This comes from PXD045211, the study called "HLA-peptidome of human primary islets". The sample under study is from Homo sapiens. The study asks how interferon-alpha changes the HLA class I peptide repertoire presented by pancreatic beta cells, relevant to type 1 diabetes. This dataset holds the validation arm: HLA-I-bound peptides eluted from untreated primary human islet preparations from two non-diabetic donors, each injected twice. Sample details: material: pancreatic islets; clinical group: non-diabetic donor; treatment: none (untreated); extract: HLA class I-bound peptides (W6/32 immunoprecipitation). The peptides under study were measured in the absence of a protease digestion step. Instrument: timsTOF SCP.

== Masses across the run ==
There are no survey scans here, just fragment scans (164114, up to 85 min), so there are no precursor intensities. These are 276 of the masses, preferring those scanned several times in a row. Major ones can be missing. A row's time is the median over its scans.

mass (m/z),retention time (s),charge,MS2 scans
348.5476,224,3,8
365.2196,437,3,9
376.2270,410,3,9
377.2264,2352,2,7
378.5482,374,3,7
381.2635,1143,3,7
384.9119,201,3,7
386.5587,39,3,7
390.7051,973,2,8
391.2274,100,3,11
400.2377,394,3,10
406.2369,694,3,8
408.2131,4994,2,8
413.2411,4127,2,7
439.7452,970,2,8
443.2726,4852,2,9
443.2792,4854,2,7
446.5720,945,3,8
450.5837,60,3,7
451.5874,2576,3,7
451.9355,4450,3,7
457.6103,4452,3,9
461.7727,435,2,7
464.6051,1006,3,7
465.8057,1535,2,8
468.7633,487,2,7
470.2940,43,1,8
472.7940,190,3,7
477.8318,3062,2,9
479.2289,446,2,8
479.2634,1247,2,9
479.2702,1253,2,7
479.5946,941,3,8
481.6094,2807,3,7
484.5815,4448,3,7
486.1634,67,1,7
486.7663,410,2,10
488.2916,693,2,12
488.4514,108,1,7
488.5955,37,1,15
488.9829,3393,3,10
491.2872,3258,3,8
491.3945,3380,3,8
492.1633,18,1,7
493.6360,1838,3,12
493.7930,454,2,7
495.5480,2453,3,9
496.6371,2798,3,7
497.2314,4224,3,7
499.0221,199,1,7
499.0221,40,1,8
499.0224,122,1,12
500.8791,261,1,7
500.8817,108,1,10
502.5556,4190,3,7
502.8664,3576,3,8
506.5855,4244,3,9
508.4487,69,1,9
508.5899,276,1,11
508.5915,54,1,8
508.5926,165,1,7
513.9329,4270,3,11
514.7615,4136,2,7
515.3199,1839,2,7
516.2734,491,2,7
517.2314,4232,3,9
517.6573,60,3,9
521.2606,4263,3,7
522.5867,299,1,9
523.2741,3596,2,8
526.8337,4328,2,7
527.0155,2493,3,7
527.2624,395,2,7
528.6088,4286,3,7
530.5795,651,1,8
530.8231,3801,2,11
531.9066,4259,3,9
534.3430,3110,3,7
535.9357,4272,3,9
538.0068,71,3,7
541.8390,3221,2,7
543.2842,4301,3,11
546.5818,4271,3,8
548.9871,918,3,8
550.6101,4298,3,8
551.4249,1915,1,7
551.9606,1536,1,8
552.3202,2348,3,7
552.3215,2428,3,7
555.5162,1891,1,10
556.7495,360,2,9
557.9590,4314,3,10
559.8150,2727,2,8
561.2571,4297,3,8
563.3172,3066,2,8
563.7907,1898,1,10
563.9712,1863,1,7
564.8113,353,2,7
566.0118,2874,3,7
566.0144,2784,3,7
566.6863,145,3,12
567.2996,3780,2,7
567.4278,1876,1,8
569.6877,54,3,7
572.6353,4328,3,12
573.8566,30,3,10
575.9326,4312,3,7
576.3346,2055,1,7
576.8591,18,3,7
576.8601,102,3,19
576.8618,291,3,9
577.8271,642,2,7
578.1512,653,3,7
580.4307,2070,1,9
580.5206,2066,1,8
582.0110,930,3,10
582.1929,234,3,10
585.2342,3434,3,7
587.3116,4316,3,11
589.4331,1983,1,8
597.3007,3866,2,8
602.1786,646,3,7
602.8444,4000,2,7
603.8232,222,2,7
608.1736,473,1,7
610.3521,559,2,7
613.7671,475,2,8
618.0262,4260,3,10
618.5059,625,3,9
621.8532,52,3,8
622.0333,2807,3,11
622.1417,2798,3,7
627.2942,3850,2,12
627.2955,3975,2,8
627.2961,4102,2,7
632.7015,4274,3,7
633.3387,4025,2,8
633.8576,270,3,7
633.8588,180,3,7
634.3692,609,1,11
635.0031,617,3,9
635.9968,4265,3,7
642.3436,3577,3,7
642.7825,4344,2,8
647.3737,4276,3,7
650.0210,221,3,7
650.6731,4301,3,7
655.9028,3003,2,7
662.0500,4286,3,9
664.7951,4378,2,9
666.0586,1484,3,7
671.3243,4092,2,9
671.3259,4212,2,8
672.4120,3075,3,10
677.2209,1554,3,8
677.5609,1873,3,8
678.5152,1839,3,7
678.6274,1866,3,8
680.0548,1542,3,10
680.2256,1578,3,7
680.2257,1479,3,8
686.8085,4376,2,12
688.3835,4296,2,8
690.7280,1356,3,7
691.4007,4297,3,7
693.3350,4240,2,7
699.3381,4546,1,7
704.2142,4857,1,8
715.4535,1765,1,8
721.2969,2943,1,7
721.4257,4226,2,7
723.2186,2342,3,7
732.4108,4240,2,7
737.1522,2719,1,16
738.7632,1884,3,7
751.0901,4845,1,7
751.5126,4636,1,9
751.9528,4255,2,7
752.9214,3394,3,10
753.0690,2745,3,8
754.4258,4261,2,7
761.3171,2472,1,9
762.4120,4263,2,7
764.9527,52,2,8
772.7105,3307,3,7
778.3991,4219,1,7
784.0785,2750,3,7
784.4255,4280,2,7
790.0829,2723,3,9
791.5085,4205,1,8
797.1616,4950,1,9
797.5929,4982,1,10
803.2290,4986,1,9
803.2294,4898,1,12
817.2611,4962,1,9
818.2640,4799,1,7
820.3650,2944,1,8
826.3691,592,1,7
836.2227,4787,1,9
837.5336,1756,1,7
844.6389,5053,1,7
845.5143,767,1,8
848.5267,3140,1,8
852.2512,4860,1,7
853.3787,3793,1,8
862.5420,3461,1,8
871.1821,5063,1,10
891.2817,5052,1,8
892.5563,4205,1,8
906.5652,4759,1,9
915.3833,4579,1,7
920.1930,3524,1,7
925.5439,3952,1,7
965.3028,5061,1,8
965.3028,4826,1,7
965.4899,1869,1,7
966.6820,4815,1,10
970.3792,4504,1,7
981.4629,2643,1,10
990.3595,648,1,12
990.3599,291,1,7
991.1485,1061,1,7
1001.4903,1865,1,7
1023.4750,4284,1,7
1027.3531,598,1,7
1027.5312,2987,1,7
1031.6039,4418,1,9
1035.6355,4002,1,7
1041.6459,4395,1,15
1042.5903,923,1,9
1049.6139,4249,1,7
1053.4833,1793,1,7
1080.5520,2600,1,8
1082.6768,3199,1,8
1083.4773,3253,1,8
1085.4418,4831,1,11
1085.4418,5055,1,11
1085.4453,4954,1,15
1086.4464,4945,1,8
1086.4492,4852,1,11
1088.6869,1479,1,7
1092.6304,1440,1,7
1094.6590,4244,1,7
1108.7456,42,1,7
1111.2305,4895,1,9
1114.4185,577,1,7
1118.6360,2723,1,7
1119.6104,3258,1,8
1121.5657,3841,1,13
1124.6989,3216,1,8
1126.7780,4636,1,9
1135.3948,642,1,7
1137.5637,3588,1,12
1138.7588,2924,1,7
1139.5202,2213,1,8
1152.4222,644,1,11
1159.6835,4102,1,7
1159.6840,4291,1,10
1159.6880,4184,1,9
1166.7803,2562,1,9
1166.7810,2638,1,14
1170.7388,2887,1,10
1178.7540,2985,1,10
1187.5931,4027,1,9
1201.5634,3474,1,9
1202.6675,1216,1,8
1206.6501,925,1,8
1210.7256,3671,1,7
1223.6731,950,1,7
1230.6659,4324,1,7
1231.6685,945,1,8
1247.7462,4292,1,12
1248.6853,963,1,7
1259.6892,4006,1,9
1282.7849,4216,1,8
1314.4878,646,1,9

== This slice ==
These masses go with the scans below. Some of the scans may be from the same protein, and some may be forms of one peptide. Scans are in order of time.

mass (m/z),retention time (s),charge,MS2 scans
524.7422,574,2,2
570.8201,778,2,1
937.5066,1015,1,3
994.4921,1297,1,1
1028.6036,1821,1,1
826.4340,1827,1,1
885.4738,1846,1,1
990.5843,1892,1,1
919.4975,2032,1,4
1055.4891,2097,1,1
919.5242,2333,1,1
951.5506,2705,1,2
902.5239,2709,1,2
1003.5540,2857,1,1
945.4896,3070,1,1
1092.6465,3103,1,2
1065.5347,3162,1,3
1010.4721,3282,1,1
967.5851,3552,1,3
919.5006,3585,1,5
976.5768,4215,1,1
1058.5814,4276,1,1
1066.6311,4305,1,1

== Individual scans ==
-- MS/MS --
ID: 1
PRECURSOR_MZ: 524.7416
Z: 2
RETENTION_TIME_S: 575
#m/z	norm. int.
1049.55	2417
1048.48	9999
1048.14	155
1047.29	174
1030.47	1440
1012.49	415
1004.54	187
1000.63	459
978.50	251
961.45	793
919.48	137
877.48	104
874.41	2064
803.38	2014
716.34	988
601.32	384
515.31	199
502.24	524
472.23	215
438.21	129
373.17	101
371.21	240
Fragment annotation: 371.21 (y(3)), 502.24 (y(4)), 601.32 (y(5)), 716.34 (y(6)), 803.38 (y(7)), 874.41 (y(8)), 961.45 (y(9)), 1048.48 (precursor), 373.17 (ASDV internal)
Top hit: SSASDVMSHK, very strong

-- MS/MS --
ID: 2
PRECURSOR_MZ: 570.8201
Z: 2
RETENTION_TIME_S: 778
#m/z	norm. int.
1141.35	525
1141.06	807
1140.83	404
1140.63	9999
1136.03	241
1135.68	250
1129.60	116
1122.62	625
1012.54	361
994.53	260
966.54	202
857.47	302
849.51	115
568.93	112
Fragment annotation: 849.51 (y(7)), 857.47 (b(7)), 994.53 (b(8)), 1140.63 (precursor)
Top hit: YQARPQLHK, strong

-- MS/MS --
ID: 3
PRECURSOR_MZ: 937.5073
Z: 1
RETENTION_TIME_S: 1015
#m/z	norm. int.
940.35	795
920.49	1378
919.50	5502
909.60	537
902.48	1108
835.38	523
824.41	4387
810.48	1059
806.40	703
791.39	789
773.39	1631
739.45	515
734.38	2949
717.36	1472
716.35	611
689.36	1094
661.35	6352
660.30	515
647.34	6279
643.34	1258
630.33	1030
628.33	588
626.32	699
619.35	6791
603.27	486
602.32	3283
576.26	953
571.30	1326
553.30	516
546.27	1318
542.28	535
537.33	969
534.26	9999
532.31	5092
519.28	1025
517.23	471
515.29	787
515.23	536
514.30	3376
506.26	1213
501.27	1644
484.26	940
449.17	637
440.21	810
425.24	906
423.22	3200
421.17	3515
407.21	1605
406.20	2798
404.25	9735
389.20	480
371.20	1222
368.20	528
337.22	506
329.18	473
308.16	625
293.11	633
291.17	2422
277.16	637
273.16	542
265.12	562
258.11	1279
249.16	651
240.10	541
Fragment annotation: 291.17 (y(3)), 404.25 (y(4)), 532.31 (y(5)), 661.35 (y(6)), 824.41 (y(7)), 277.16 (b(2)), 406.20 (b(3)), 534.26 (b(4)), 647.34 (b(5)), 734.38 (b(6)), 791.39 (b(7)), 273.16 (y(3)-H2O), 514.30 (y(5)-H2O), 515.29 (y(5)-NH3), 643.34 (y(6)-H2O), 806.40 (y(7)-H2O), 517.23 (b(4)-NH3), 716.35 (b(6)-H2O), 773.39 (b(7)-H2O), 249.16 (a(2)), 506.26 (a(4)), 619.35 (a(5)), 919.50 (precursor-H2O), 240.10 (EQ-H2O internal), 258.11 (EQ internal), 265.12 (YE-CO internal), 293.11 (YE internal), 329.18 (QLS internal), 421.17 (YEQ internal)
Top hit: LYEQLSGK, very strong

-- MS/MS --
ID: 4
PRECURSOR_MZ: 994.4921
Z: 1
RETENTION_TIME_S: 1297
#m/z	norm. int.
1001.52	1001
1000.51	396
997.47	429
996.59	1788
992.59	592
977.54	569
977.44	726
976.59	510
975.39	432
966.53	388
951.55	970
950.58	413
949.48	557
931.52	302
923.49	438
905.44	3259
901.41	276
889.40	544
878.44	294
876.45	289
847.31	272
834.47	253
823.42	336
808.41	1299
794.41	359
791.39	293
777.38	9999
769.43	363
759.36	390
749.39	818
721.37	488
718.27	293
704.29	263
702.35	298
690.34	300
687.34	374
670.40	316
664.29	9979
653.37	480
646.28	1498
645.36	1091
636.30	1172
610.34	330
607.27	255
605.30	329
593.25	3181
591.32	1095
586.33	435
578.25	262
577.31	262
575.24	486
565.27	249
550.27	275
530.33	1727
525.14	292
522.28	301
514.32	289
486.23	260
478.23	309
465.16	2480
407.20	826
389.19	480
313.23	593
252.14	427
Fragment annotation: 530.33 (y(5)), 645.36 (y(6)), 808.41 (y(7)), 465.16 (b(4)), 593.25 (b(5)), 664.29 (b(6)), 777.38 (b(7)), 905.44 (b(8)), 791.39 (y(7)-NH3), 575.24 (b(5)-H2O), 646.28 (b(6)-H2O), 759.36 (b(7)-H2O), 636.30 (a(6)), 749.39 (a(7)), 313.23 (KAI internal), 407.20 (YDK internal), 478.23 (YDKA internal)
Top hit: GEYDKAIQA, very strong

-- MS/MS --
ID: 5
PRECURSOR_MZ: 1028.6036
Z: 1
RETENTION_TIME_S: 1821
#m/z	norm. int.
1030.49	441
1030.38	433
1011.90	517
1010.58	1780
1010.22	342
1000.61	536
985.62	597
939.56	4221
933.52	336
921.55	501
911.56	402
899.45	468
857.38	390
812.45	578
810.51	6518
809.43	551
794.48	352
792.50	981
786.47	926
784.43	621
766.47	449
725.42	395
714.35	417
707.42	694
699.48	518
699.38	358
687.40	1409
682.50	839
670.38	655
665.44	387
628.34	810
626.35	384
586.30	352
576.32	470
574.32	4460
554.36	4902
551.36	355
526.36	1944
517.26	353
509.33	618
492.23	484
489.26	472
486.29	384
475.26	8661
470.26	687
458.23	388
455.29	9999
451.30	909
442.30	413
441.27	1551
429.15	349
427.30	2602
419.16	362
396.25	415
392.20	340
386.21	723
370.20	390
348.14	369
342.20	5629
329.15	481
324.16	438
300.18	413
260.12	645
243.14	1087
Fragment annotation: 475.26 (y(4)), 574.32 (y(5)), 687.40 (y(6)), 786.47 (y(7)), 243.14 (b(2)), 342.20 (b(3)), 455.29 (b(4)), 554.36 (b(5)), 810.51 (b(7)), 939.56 (b(8)), 329.15 (y(3)-H2O), 458.23 (y(4)-NH3), 670.38 (y(6)-NH3), 665.44 (b(6)-NH3), 792.50 (b(7)-H2O), 921.55 (b(8)-H2O), 427.30 (a(4)), 526.36 (a(5)), 911.56 (a(8)), 1010.58 (precursor-H2O), 386.21 (KQE internal), 441.27 (EVLV internal)
Top hit: LEVLVKQEA, very strong

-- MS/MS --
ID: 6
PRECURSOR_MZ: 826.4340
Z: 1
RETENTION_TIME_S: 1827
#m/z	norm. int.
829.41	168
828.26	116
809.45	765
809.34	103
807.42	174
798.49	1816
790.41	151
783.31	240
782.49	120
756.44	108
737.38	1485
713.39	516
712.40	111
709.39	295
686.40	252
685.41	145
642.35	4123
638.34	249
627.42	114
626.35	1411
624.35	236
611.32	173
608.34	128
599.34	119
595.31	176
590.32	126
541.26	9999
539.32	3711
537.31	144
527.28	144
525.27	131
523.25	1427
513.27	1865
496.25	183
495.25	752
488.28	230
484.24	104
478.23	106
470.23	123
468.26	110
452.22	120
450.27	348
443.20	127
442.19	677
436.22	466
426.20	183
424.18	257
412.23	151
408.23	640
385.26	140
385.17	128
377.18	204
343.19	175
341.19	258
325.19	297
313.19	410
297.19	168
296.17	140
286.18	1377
Fragment annotation: 286.18 (y(3)), 385.26 (y(4)), 539.32 (y(6)), 626.35 (y(7)), 385.17 (b(4)), 442.19 (b(5)), 541.26 (b(6)), 737.38 (b(8)), 608.34 (y(7)-H2O), 424.18 (b(5)-H2O), 523.25 (b(6)-H2O), 513.27 (a(6)), 709.39 (a(8)), 341.19 (SPGV internal), 450.27 (PGVPV internal)
Top hit: AESPGVPVA, very strong

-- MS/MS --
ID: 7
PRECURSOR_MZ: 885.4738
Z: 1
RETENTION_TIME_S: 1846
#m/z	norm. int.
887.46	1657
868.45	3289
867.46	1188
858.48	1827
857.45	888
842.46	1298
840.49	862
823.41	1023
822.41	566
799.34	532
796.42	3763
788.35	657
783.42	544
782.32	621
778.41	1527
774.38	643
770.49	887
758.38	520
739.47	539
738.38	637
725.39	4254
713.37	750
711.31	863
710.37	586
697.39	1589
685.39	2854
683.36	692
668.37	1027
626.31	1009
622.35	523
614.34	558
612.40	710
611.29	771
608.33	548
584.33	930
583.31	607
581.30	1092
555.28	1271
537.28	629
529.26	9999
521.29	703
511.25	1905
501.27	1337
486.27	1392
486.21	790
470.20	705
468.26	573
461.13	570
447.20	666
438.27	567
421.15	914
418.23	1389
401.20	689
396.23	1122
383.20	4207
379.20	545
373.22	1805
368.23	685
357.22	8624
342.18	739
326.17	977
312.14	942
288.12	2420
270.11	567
Fragment annotation: 357.22 (y(4)), 685.39 (y(7)), 288.12 (b(3)), 401.20 (b(4)), 529.26 (b(5)), 626.31 (b(6)), 725.39 (b(7)), 796.42 (b(8)), 668.37 (y(7)-NH3), 383.20 (b(4)-H2O), 511.25 (b(5)-H2O), 778.41 (b(8)-H2O), 501.27 (a(5)), 697.39 (a(7)), 867.46 (precursor-H2O), 868.45 (precursor-NH3), 396.23 (QPVA internal), 438.27 (LQPV internal)
Top hit: AESLQPVAA, very strong

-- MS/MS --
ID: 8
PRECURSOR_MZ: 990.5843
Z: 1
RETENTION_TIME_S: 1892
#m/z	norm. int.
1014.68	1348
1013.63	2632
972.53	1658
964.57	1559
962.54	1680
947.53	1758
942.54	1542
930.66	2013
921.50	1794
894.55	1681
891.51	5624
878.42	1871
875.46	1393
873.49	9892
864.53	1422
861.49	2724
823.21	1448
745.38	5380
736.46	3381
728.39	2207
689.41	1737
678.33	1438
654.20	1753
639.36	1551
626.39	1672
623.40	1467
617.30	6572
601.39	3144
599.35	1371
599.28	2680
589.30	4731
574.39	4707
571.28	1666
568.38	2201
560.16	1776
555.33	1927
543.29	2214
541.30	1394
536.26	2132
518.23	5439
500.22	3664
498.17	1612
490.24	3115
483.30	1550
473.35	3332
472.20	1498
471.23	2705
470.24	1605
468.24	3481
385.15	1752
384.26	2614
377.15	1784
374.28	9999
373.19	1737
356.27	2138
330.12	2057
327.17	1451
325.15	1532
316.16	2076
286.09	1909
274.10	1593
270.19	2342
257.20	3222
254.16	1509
Fragment annotation: 374.28 (y(3)), 473.35 (y(4)), 574.39 (y(5)), 689.41 (y(6)), 518.23 (b(5)), 617.30 (b(6)), 745.38 (b(7)), 873.49 (b(8)), 356.27 (y(3)-H2O), 500.22 (b(5)-H2O), 599.28 (b(6)-H2O), 728.39 (b(7)-NH3), 490.24 (a(5)), 589.30 (a(6)), 972.53 (precursor-H2O)
Top hit: GLMDTVKKV, very strong

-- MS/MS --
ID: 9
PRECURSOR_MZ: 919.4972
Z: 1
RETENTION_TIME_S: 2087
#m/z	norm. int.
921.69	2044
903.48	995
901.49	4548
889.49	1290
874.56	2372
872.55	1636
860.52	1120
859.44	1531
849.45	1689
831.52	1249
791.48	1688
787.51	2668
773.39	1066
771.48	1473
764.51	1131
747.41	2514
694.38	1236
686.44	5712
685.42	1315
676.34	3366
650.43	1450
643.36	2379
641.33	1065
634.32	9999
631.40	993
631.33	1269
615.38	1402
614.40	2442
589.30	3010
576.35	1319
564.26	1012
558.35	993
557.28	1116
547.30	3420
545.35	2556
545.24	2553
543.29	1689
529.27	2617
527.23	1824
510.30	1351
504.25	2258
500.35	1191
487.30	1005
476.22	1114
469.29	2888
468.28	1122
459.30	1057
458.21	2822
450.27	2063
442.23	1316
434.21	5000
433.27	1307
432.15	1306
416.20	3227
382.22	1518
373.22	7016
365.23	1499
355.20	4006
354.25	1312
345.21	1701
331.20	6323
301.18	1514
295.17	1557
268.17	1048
Fragment annotation: 331.20 (y(3)), 434.21 (y(4)), 547.30 (y(5)), 634.32 (y(6)), 747.41 (y(7)), 373.22 (b(4)), 589.30 (b(6)), 676.34 (b(7)), 773.39 (b(8)), 416.20 (y(4)-H2O), 355.20 (b(4)-H2O), 468.28 (b(5)-H2O), 345.21 (a(4)), 901.49 (precursor-H2O)
Top hit: ATLSICSPK, very strong

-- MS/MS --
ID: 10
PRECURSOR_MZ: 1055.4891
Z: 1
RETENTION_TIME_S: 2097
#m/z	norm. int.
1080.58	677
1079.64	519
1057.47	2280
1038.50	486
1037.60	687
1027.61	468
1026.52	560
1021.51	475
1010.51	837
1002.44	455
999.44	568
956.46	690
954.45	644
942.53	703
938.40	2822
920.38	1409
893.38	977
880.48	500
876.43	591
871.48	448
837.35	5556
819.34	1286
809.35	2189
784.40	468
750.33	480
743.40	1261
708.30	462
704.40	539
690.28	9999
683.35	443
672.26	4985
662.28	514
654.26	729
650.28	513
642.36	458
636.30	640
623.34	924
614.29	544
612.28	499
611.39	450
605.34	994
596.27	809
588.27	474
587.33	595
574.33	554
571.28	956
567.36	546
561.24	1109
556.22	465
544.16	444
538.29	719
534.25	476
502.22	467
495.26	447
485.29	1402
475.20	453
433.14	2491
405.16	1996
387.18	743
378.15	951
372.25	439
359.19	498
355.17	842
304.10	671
Fragment annotation: 623.34 (y(5)), 304.10 (b(3)), 433.14 (b(4)), 561.24 (b(5)), 690.28 (b(6)), 837.35 (b(7)), 938.40 (b(8)), 605.34 (y(5)-H2O), 672.26 (b(6)-H2O), 819.34 (b(7)-H2O), 920.38 (b(8)-H2O), 662.28 (a(6)), 809.35 (a(7)), 502.22 (DEKE internal), 534.25 (EKEF internal)
Top hit: GMDEKEFTV, very strong

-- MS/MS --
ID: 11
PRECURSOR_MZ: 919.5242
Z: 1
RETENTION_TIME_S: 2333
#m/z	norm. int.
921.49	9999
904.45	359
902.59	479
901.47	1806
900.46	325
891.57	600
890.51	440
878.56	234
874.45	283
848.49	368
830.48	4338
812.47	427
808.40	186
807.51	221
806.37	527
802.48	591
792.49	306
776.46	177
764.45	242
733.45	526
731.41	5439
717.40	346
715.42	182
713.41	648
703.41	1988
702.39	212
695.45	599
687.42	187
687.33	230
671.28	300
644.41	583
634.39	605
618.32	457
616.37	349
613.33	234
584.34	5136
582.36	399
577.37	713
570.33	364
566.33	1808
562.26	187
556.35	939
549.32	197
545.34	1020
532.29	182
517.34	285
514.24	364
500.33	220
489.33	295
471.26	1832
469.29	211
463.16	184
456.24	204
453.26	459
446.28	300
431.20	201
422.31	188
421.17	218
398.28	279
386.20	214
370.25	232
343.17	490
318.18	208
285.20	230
Fragment annotation: 577.37 (y(5)), 634.39 (y(6)), 471.26 (b(5)), 584.34 (b(6)), 731.41 (b(7)), 830.48 (b(8)), 566.33 (b(6)-H2O), 713.41 (b(7)-H2O), 812.47 (b(8)-H2O), 556.35 (a(6)), 703.41 (a(7)), 802.48 (a(8)), 285.20 (VGK internal), 398.28 (VGKL internal), 446.28 (GKLF internal)
Top hit: GEVGKLFVA, very strong

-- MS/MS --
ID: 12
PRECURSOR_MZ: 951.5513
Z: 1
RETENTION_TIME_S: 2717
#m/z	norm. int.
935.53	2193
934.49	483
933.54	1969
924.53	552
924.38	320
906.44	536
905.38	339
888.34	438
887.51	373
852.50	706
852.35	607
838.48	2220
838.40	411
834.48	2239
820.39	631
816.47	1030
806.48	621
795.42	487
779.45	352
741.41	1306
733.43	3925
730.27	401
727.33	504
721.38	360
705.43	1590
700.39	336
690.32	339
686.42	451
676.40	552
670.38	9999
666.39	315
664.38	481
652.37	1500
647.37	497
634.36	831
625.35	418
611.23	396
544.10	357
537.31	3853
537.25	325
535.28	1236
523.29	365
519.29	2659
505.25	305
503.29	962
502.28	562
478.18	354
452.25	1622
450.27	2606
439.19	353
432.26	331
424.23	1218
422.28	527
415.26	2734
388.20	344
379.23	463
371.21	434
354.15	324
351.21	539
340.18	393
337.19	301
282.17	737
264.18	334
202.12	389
Fragment annotation: 415.26 (y(4)), 502.28 (y(5)), 670.38 (y(7)), 741.41 (y(8)), 838.48 (y(9)), 282.17 (b(3)), 379.23 (b(4)), 450.27 (b(5)), 537.31 (b(6)), 634.36 (b(7)), 733.43 (b(8)), 834.48 (b(9)), 652.37 (y(7)-H2O), 432.26 (b(5)-H2O), 519.29 (b(6)-H2O), 816.47 (b(9)-H2O), 422.28 (a(5)), 705.43 (a(8)), 806.48 (a(9)), 933.54 (precursor-H2O), 337.19 (PAPA internal), 424.23 (PAPAS internal), 452.25 (PASPV internal)
Top hit: LPAPASPVTV, very strong

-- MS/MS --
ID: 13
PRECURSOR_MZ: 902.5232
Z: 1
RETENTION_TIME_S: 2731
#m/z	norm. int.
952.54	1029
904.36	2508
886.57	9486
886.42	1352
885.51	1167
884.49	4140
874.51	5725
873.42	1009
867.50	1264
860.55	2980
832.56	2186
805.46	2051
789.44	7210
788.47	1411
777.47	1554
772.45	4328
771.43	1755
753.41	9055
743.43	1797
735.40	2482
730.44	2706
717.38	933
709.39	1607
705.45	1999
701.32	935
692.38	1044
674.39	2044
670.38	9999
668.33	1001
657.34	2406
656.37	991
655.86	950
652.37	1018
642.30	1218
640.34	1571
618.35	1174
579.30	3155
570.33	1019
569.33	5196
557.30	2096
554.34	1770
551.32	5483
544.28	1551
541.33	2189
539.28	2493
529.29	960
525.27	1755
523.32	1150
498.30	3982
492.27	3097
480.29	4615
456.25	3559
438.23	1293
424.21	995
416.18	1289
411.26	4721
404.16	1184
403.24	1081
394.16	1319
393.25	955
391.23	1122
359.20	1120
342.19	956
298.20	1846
Fragment annotation: 492.27 (y(5)), 579.30 (y(6)), 692.38 (y(7)), 789.44 (y(8)), 411.26 (b(4)), 498.30 (b(5)), 569.33 (b(6)), 670.38 (b(7)), 771.43 (b(8)), 393.25 (b(4)-H2O), 480.29 (b(5)-H2O), 551.32 (b(6)-H2O), 652.37 (b(7)-H2O), 753.41 (b(8)-H2O), 541.33 (a(6)), 743.43 (a(8)), 359.20 (ISSA internal), 456.25 (PISSA internal), 570.33 (b(6) isotope)
Top hit: LPISSATTI, very strong

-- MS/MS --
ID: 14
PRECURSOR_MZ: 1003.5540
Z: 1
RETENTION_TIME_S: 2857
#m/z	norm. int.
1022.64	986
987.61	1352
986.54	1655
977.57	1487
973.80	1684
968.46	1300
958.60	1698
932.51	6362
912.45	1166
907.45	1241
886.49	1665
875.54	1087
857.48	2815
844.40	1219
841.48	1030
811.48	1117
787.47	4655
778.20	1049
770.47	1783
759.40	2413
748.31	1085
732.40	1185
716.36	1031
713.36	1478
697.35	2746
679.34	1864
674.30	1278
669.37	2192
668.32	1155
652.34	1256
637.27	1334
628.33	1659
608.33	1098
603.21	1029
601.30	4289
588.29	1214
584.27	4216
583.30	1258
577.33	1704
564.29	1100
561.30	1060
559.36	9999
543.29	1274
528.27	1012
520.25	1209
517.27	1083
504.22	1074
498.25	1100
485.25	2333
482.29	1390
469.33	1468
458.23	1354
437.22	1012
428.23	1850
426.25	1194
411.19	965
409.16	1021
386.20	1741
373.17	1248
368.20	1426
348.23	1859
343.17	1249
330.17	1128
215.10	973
Fragment annotation: 559.36 (y(5)), 787.47 (y(7)), 330.17 (b(3)), 601.30 (b(5)), 583.30 (b(5)-H2O), 584.27 (b(5)-NH3), 697.35 (b(6)-NH3), 986.54 (precursor-NH3)
Top hit: SELDRLLSA, strong

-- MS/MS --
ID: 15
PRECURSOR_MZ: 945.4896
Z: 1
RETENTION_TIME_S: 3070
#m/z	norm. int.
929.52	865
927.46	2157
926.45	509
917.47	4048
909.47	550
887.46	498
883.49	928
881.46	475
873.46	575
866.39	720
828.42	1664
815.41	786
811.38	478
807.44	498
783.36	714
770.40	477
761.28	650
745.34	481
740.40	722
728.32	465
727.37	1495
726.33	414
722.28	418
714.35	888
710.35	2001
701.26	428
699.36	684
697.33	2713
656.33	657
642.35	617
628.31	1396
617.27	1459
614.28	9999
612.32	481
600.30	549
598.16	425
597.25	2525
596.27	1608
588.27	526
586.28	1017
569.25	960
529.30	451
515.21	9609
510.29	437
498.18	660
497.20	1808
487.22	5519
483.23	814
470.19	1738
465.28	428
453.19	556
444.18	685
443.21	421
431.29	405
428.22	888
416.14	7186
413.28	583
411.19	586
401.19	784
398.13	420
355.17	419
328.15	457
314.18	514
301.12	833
Fragment annotation: 431.29 (y(4)), 301.12 (b(3)), 416.14 (b(4)), 515.21 (b(5)), 614.28 (b(6)), 727.37 (b(7)), 828.42 (b(8)), 413.28 (y(4)-H2O), 398.13 (b(4)-H2O), 497.20 (b(5)-H2O), 498.18 (b(5)-NH3), 596.27 (b(6)-H2O), 597.25 (b(6)-NH3), 710.35 (b(7)-NH3), 811.38 (b(8)-NH3), 487.22 (a(5)), 586.28 (a(6)), 699.36 (a(7)), 314.18 (DVV internal), 428.22 (NDVV internal)
Top hit: DANDVVITV, very strong

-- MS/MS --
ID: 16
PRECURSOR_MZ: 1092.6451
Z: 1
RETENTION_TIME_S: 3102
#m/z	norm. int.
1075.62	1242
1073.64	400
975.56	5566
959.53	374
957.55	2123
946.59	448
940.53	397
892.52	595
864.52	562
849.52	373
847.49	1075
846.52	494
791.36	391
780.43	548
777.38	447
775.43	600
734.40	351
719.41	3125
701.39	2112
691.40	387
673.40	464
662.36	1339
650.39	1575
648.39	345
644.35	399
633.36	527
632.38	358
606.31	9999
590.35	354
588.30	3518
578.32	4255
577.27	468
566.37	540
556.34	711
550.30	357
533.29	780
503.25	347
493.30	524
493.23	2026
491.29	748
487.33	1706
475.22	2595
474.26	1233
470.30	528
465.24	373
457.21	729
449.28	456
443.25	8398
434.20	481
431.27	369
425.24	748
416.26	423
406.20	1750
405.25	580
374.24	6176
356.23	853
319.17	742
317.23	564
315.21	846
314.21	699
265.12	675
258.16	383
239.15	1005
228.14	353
Fragment annotation: 374.24 (y(3)), 487.33 (y(4)), 650.39 (y(5)), 892.52 (y(7)), 314.21 (b(3)), 443.25 (b(4)), 606.31 (b(5)), 719.41 (b(6)), 847.49 (b(7)), 975.56 (b(8)), 356.23 (y(3)-H2O), 470.30 (y(4)-NH3), 633.36 (y(5)-NH3), 425.24 (b(4)-H2O), 588.30 (b(5)-H2O), 701.39 (b(6)-H2O), 957.55 (b(8)-H2O), 578.32 (a(5)), 1075.62 (precursor-NH3), 405.25 (YIK internal), 406.20 (IEY internal)
Top hit: SLIEYIKQV, very strong

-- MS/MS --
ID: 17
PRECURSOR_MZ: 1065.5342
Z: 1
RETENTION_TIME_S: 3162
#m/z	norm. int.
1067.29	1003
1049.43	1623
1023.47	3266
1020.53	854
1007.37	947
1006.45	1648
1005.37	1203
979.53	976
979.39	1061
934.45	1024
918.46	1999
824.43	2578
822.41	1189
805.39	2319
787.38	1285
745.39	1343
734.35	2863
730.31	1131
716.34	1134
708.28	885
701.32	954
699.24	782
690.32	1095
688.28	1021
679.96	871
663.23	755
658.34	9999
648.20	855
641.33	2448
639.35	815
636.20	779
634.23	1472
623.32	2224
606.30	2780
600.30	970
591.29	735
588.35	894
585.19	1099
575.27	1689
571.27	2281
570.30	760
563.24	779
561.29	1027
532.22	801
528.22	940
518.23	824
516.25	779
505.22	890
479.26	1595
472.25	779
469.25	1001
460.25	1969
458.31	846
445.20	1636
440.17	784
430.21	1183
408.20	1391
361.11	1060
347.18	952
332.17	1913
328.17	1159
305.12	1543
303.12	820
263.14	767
Fragment annotation: 460.25 (y(4)), 561.29 (y(5)), 658.34 (y(6)), 918.46 (y(8)), 408.20 (b(3)), 606.30 (b(5)), 734.35 (b(6)), 805.39 (b(7)), 934.45 (b(8)), 641.33 (y(6)-NH3), 716.34 (b(6)-H2O), 787.38 (b(7)-H2O)
Top hit: FPYPTQAEL, very strong

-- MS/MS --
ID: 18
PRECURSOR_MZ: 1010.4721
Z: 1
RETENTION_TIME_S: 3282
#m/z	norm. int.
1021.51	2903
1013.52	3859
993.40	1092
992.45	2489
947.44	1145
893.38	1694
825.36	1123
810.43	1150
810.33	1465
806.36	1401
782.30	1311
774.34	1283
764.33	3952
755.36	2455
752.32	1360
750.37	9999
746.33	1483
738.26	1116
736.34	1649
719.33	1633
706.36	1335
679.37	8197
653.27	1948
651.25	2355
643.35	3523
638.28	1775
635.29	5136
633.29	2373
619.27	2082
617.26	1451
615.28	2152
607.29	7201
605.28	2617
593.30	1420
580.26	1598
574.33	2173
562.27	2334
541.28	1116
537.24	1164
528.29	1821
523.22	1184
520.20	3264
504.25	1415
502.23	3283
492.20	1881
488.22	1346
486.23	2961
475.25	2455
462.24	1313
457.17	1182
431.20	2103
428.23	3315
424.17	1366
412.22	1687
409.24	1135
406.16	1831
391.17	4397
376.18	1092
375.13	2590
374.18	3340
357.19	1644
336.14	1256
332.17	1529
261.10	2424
Fragment annotation: 376.18 (y(3)), 580.26 (y(5)), 750.37 (y(7)), 374.18 (b(3)), 431.20 (b(4)), 488.22 (b(5)), 635.29 (b(6)), 764.33 (b(7)), 893.38 (b(8)), 619.27 (y(6)-H2O), 746.33 (b(7)-H2O), 607.29 (a(6)), 736.34 (a(7)), 992.45 (precursor-H2O), 391.17 (GGFE internal), 406.16 (FEE internal)
Top hit: MEIGGFEEV, very strong

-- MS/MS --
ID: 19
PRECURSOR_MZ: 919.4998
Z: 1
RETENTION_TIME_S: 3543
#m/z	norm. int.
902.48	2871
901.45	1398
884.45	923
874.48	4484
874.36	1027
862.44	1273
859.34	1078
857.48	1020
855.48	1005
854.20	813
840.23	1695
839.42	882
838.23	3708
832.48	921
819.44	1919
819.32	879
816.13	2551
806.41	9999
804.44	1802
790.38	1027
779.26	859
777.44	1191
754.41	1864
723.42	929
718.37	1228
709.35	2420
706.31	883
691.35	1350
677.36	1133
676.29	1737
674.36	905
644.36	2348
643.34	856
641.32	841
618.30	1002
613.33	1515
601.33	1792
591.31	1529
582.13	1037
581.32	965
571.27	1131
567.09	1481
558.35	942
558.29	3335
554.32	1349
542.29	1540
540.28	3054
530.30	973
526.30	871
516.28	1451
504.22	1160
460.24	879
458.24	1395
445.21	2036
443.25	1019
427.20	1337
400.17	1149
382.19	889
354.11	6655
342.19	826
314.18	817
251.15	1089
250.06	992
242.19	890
Fragment annotation: 709.35 (y(6)), 806.41 (y(7)), 558.29 (b(5)), 754.41 (b(7)), 691.35 (y(6)-H2O), 540.28 (b(5)-H2O), 530.30 (a(5)), 901.45 (precursor-H2O), 902.48 (precursor-NH3), 445.21 (PPYS internal), 641.32 (PPYSPV internal)
Top hit: LPPYSPVF, strong

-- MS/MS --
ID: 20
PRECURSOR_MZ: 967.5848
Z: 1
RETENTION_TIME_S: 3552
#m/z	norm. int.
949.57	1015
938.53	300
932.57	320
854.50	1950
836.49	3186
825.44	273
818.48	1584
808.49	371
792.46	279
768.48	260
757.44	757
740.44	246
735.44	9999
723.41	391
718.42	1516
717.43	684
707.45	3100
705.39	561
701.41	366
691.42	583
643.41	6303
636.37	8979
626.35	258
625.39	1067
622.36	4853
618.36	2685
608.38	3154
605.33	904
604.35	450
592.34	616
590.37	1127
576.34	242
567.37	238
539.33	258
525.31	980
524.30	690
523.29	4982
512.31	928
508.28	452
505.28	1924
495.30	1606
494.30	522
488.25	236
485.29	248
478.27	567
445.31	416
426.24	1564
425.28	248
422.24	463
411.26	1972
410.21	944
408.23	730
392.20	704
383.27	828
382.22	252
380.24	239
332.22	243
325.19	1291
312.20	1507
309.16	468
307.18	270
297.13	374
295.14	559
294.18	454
Fragment annotation: 332.22 (y(3)), 445.31 (y(4)), 643.41 (y(6)), 757.44 (y(7)), 854.50 (y(8)), 325.19 (b(3)), 422.24 (b(4)), 523.29 (b(5)), 636.37 (b(6)), 735.44 (b(7)), 836.49 (b(8)), 625.39 (y(6)-H2O), 505.28 (b(5)-H2O), 618.36 (b(6)-H2O), 717.43 (b(7)-H2O), 718.42 (b(7)-NH3), 818.48 (b(8)-H2O), 495.30 (a(5)), 608.38 (a(6)), 707.45 (a(7)), 808.49 (a(8)), 949.57 (precursor-H2O), 294.18 (PTL-H2O internal), 309.16 (PNP internal), 312.20 (PTL internal), 410.21 (PNPT internal), 411.26 (PTLV internal), 426.24 (NPTL internal), 512.31 (PTLVT internal), 622.36 (PNPTLV internal), 524.30 (b(5) isotope)
Top hit: LPNPTLVTI, very strong

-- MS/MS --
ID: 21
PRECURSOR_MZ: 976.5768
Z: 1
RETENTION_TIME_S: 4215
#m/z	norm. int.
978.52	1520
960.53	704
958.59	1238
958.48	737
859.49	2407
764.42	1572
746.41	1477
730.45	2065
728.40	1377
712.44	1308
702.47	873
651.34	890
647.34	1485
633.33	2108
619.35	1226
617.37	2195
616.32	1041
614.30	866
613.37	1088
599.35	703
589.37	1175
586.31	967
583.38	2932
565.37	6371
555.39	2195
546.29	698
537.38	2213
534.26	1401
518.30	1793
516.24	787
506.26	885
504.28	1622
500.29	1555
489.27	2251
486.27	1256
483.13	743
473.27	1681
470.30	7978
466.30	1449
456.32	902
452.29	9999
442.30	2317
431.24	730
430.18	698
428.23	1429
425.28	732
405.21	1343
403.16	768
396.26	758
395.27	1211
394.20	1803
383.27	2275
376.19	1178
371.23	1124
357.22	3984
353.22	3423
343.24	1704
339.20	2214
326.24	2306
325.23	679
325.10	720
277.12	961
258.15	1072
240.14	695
Fragment annotation: 394.20 (y(3)), 651.34 (y(6)), 764.42 (y(7)), 326.24 (b(3)), 383.27 (b(4)), 470.30 (b(5)), 583.38 (b(6)), 730.45 (b(7)), 859.49 (b(8)), 376.19 (y(3)-H2O), 489.27 (y(4)-H2O), 633.33 (y(6)-H2O), 746.41 (y(7)-H2O), 452.29 (b(5)-H2O), 565.37 (b(6)-H2O), 712.44 (b(7)-H2O), 442.30 (a(5)), 555.39 (a(6)), 702.47 (a(7)), 240.14 (IGS-H2O internal), 258.15 (IGS internal), 277.12 (FE internal), 371.23 (IIGS internal), 405.21 (GSIF internal)
Top hit: VIIGSIFEV, very strong

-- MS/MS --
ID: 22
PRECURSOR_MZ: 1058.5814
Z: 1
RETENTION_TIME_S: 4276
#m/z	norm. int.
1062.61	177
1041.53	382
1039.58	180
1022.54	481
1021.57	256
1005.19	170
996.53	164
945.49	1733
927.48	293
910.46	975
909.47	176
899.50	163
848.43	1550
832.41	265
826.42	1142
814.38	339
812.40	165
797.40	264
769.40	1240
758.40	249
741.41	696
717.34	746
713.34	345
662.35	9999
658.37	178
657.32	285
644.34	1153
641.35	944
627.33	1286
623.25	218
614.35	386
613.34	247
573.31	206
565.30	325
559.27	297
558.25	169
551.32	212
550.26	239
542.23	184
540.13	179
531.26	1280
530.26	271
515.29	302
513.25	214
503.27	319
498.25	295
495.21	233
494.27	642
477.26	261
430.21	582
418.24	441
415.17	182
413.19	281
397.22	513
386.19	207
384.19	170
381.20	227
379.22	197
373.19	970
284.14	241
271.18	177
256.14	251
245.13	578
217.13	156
Fragment annotation: 418.24 (y(4)), 565.30 (y(5)), 662.35 (y(6)), 848.43 (y(7)), 945.49 (y(8)), 397.22 (b(3)), 494.27 (b(4)), 641.35 (b(5)), 769.40 (b(6)), 826.42 (b(7)), 927.48 (b(8)), 644.34 (y(6)-H2O), 909.47 (b(8)-H2O), 910.46 (b(8)-NH3), 741.41 (a(6)), 1041.53 (precursor-NH3), 217.13 (PF-CO internal), 245.13 (PF internal), 373.19 (PFQ internal), 381.20 (PWP internal), 430.21 (PFQG internal), 531.26 (PFQGT internal), 559.27 (WPFQ internal), 713.34 (PWPFQG internal)
Top hit: LPWPFQGTI, very strong

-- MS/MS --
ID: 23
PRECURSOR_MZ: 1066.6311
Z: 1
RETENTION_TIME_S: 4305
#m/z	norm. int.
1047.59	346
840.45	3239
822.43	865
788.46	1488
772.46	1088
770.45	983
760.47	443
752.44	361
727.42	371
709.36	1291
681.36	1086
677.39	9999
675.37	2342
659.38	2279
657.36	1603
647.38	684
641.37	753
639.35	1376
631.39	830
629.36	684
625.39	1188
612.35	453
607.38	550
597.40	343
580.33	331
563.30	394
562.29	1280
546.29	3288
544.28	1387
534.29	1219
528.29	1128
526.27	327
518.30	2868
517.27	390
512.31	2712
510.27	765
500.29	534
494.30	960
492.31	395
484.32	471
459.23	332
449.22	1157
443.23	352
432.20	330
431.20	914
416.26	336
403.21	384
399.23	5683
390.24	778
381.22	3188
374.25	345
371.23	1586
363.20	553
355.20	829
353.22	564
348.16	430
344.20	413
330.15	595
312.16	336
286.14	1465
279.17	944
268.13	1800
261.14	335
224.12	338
Fragment annotation: 279.17 (y(2)), 580.33 (y(5)), 677.39 (y(6)), 840.45 (y(7)), 390.24 (b(3)), 675.37 (b(6)), 788.46 (b(7)), 374.25 (y(3)-H2O), 659.38 (y(6)-H2O), 822.43 (y(7)-H2O), 657.36 (b(6)-H2O), 770.45 (b(7)-H2O), 647.38 (a(6)), 760.47 (a(7)), 268.13 (PST-H2O internal), 286.14 (PST internal), 330.15 (YPS-H2O internal), 348.16 (YPS internal), 399.23 (PSTL internal), 546.29 (PSTLF internal)
Top hit: ILYPSTLFL, strong; or YLLDGILFI, very weak
More than one peptide fits the precursor and some of the fragments.

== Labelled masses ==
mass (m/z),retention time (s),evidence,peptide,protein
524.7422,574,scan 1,SSASDVMSHK,RAB11FIP1
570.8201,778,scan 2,YQARPQLHK,TRIM25
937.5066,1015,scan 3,LYEQLSGK,PEBP1
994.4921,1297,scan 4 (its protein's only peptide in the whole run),GEYDKAIQA,SKIC3 (rests on one peptide)
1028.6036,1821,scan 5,LEVLVKQEA,PRPF40B
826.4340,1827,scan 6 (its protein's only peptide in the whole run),AESPGVPVA,XYLT2 (rests on one peptide)
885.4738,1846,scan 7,AESLQPVAA,BOD1L1
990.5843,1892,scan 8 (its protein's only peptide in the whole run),GLMDTVKKV,GMEB1 (rests on one peptide)
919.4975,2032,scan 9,ATLSICSPK,TRIM25
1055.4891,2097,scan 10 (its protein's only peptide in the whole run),GMDEKEFTV,CHD8 (rests on one peptide)
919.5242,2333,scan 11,GEVGKLFVA,TBC1D9
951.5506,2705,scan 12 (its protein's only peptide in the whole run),LPAPASPVTV,CLDN23 (rests on one peptide)
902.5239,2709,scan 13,LPISSATTI,BOD1L1
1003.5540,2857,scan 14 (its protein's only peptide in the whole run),SELDRLLSA,PLEKHM2 (rests on one peptide)
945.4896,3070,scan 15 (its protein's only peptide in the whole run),DANDVVITV,HSPA14 (rests on one peptide)
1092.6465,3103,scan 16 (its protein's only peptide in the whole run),SLIEYIKQV,CPM (rests on one peptide)
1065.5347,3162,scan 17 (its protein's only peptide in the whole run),FPYPTQAEL,ZHX2 (rests on one peptide)
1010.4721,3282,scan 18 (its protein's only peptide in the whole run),MEIGGFEEV,SLC5A3 (rests on one peptide)
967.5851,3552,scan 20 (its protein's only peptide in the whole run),LPNPTLVTI,C5orf22 (rests on one peptide)
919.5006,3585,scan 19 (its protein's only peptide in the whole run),LPPYSPVF,MTCH1 (rests on one peptide)
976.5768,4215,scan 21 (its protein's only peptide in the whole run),VIIGSIFEV,CACNA1A (rests on one peptide)
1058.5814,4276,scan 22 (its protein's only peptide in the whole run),LPWPFQGTI,TRAF6 (rests on one peptide)
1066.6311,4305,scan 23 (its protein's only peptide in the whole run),ILYPSTLFL,PPP3CB (rests on one peptide)

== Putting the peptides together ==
- Scans 2 and 9: 2 peptides of E3 ubiquitin/ISG15 ligase TRIM25 (TRIM25, Q14258). These scans cover residues 57-65 and 622-630 of its 630 residues.
- Scans 7 and 13: 2 peptides of Biorientation of chromosomes in cell division protein 1-like 1 (BOD1L1, Q8NFC6). These scans cover residues 2154-2162 and 2165-2173 of its 3051 residues.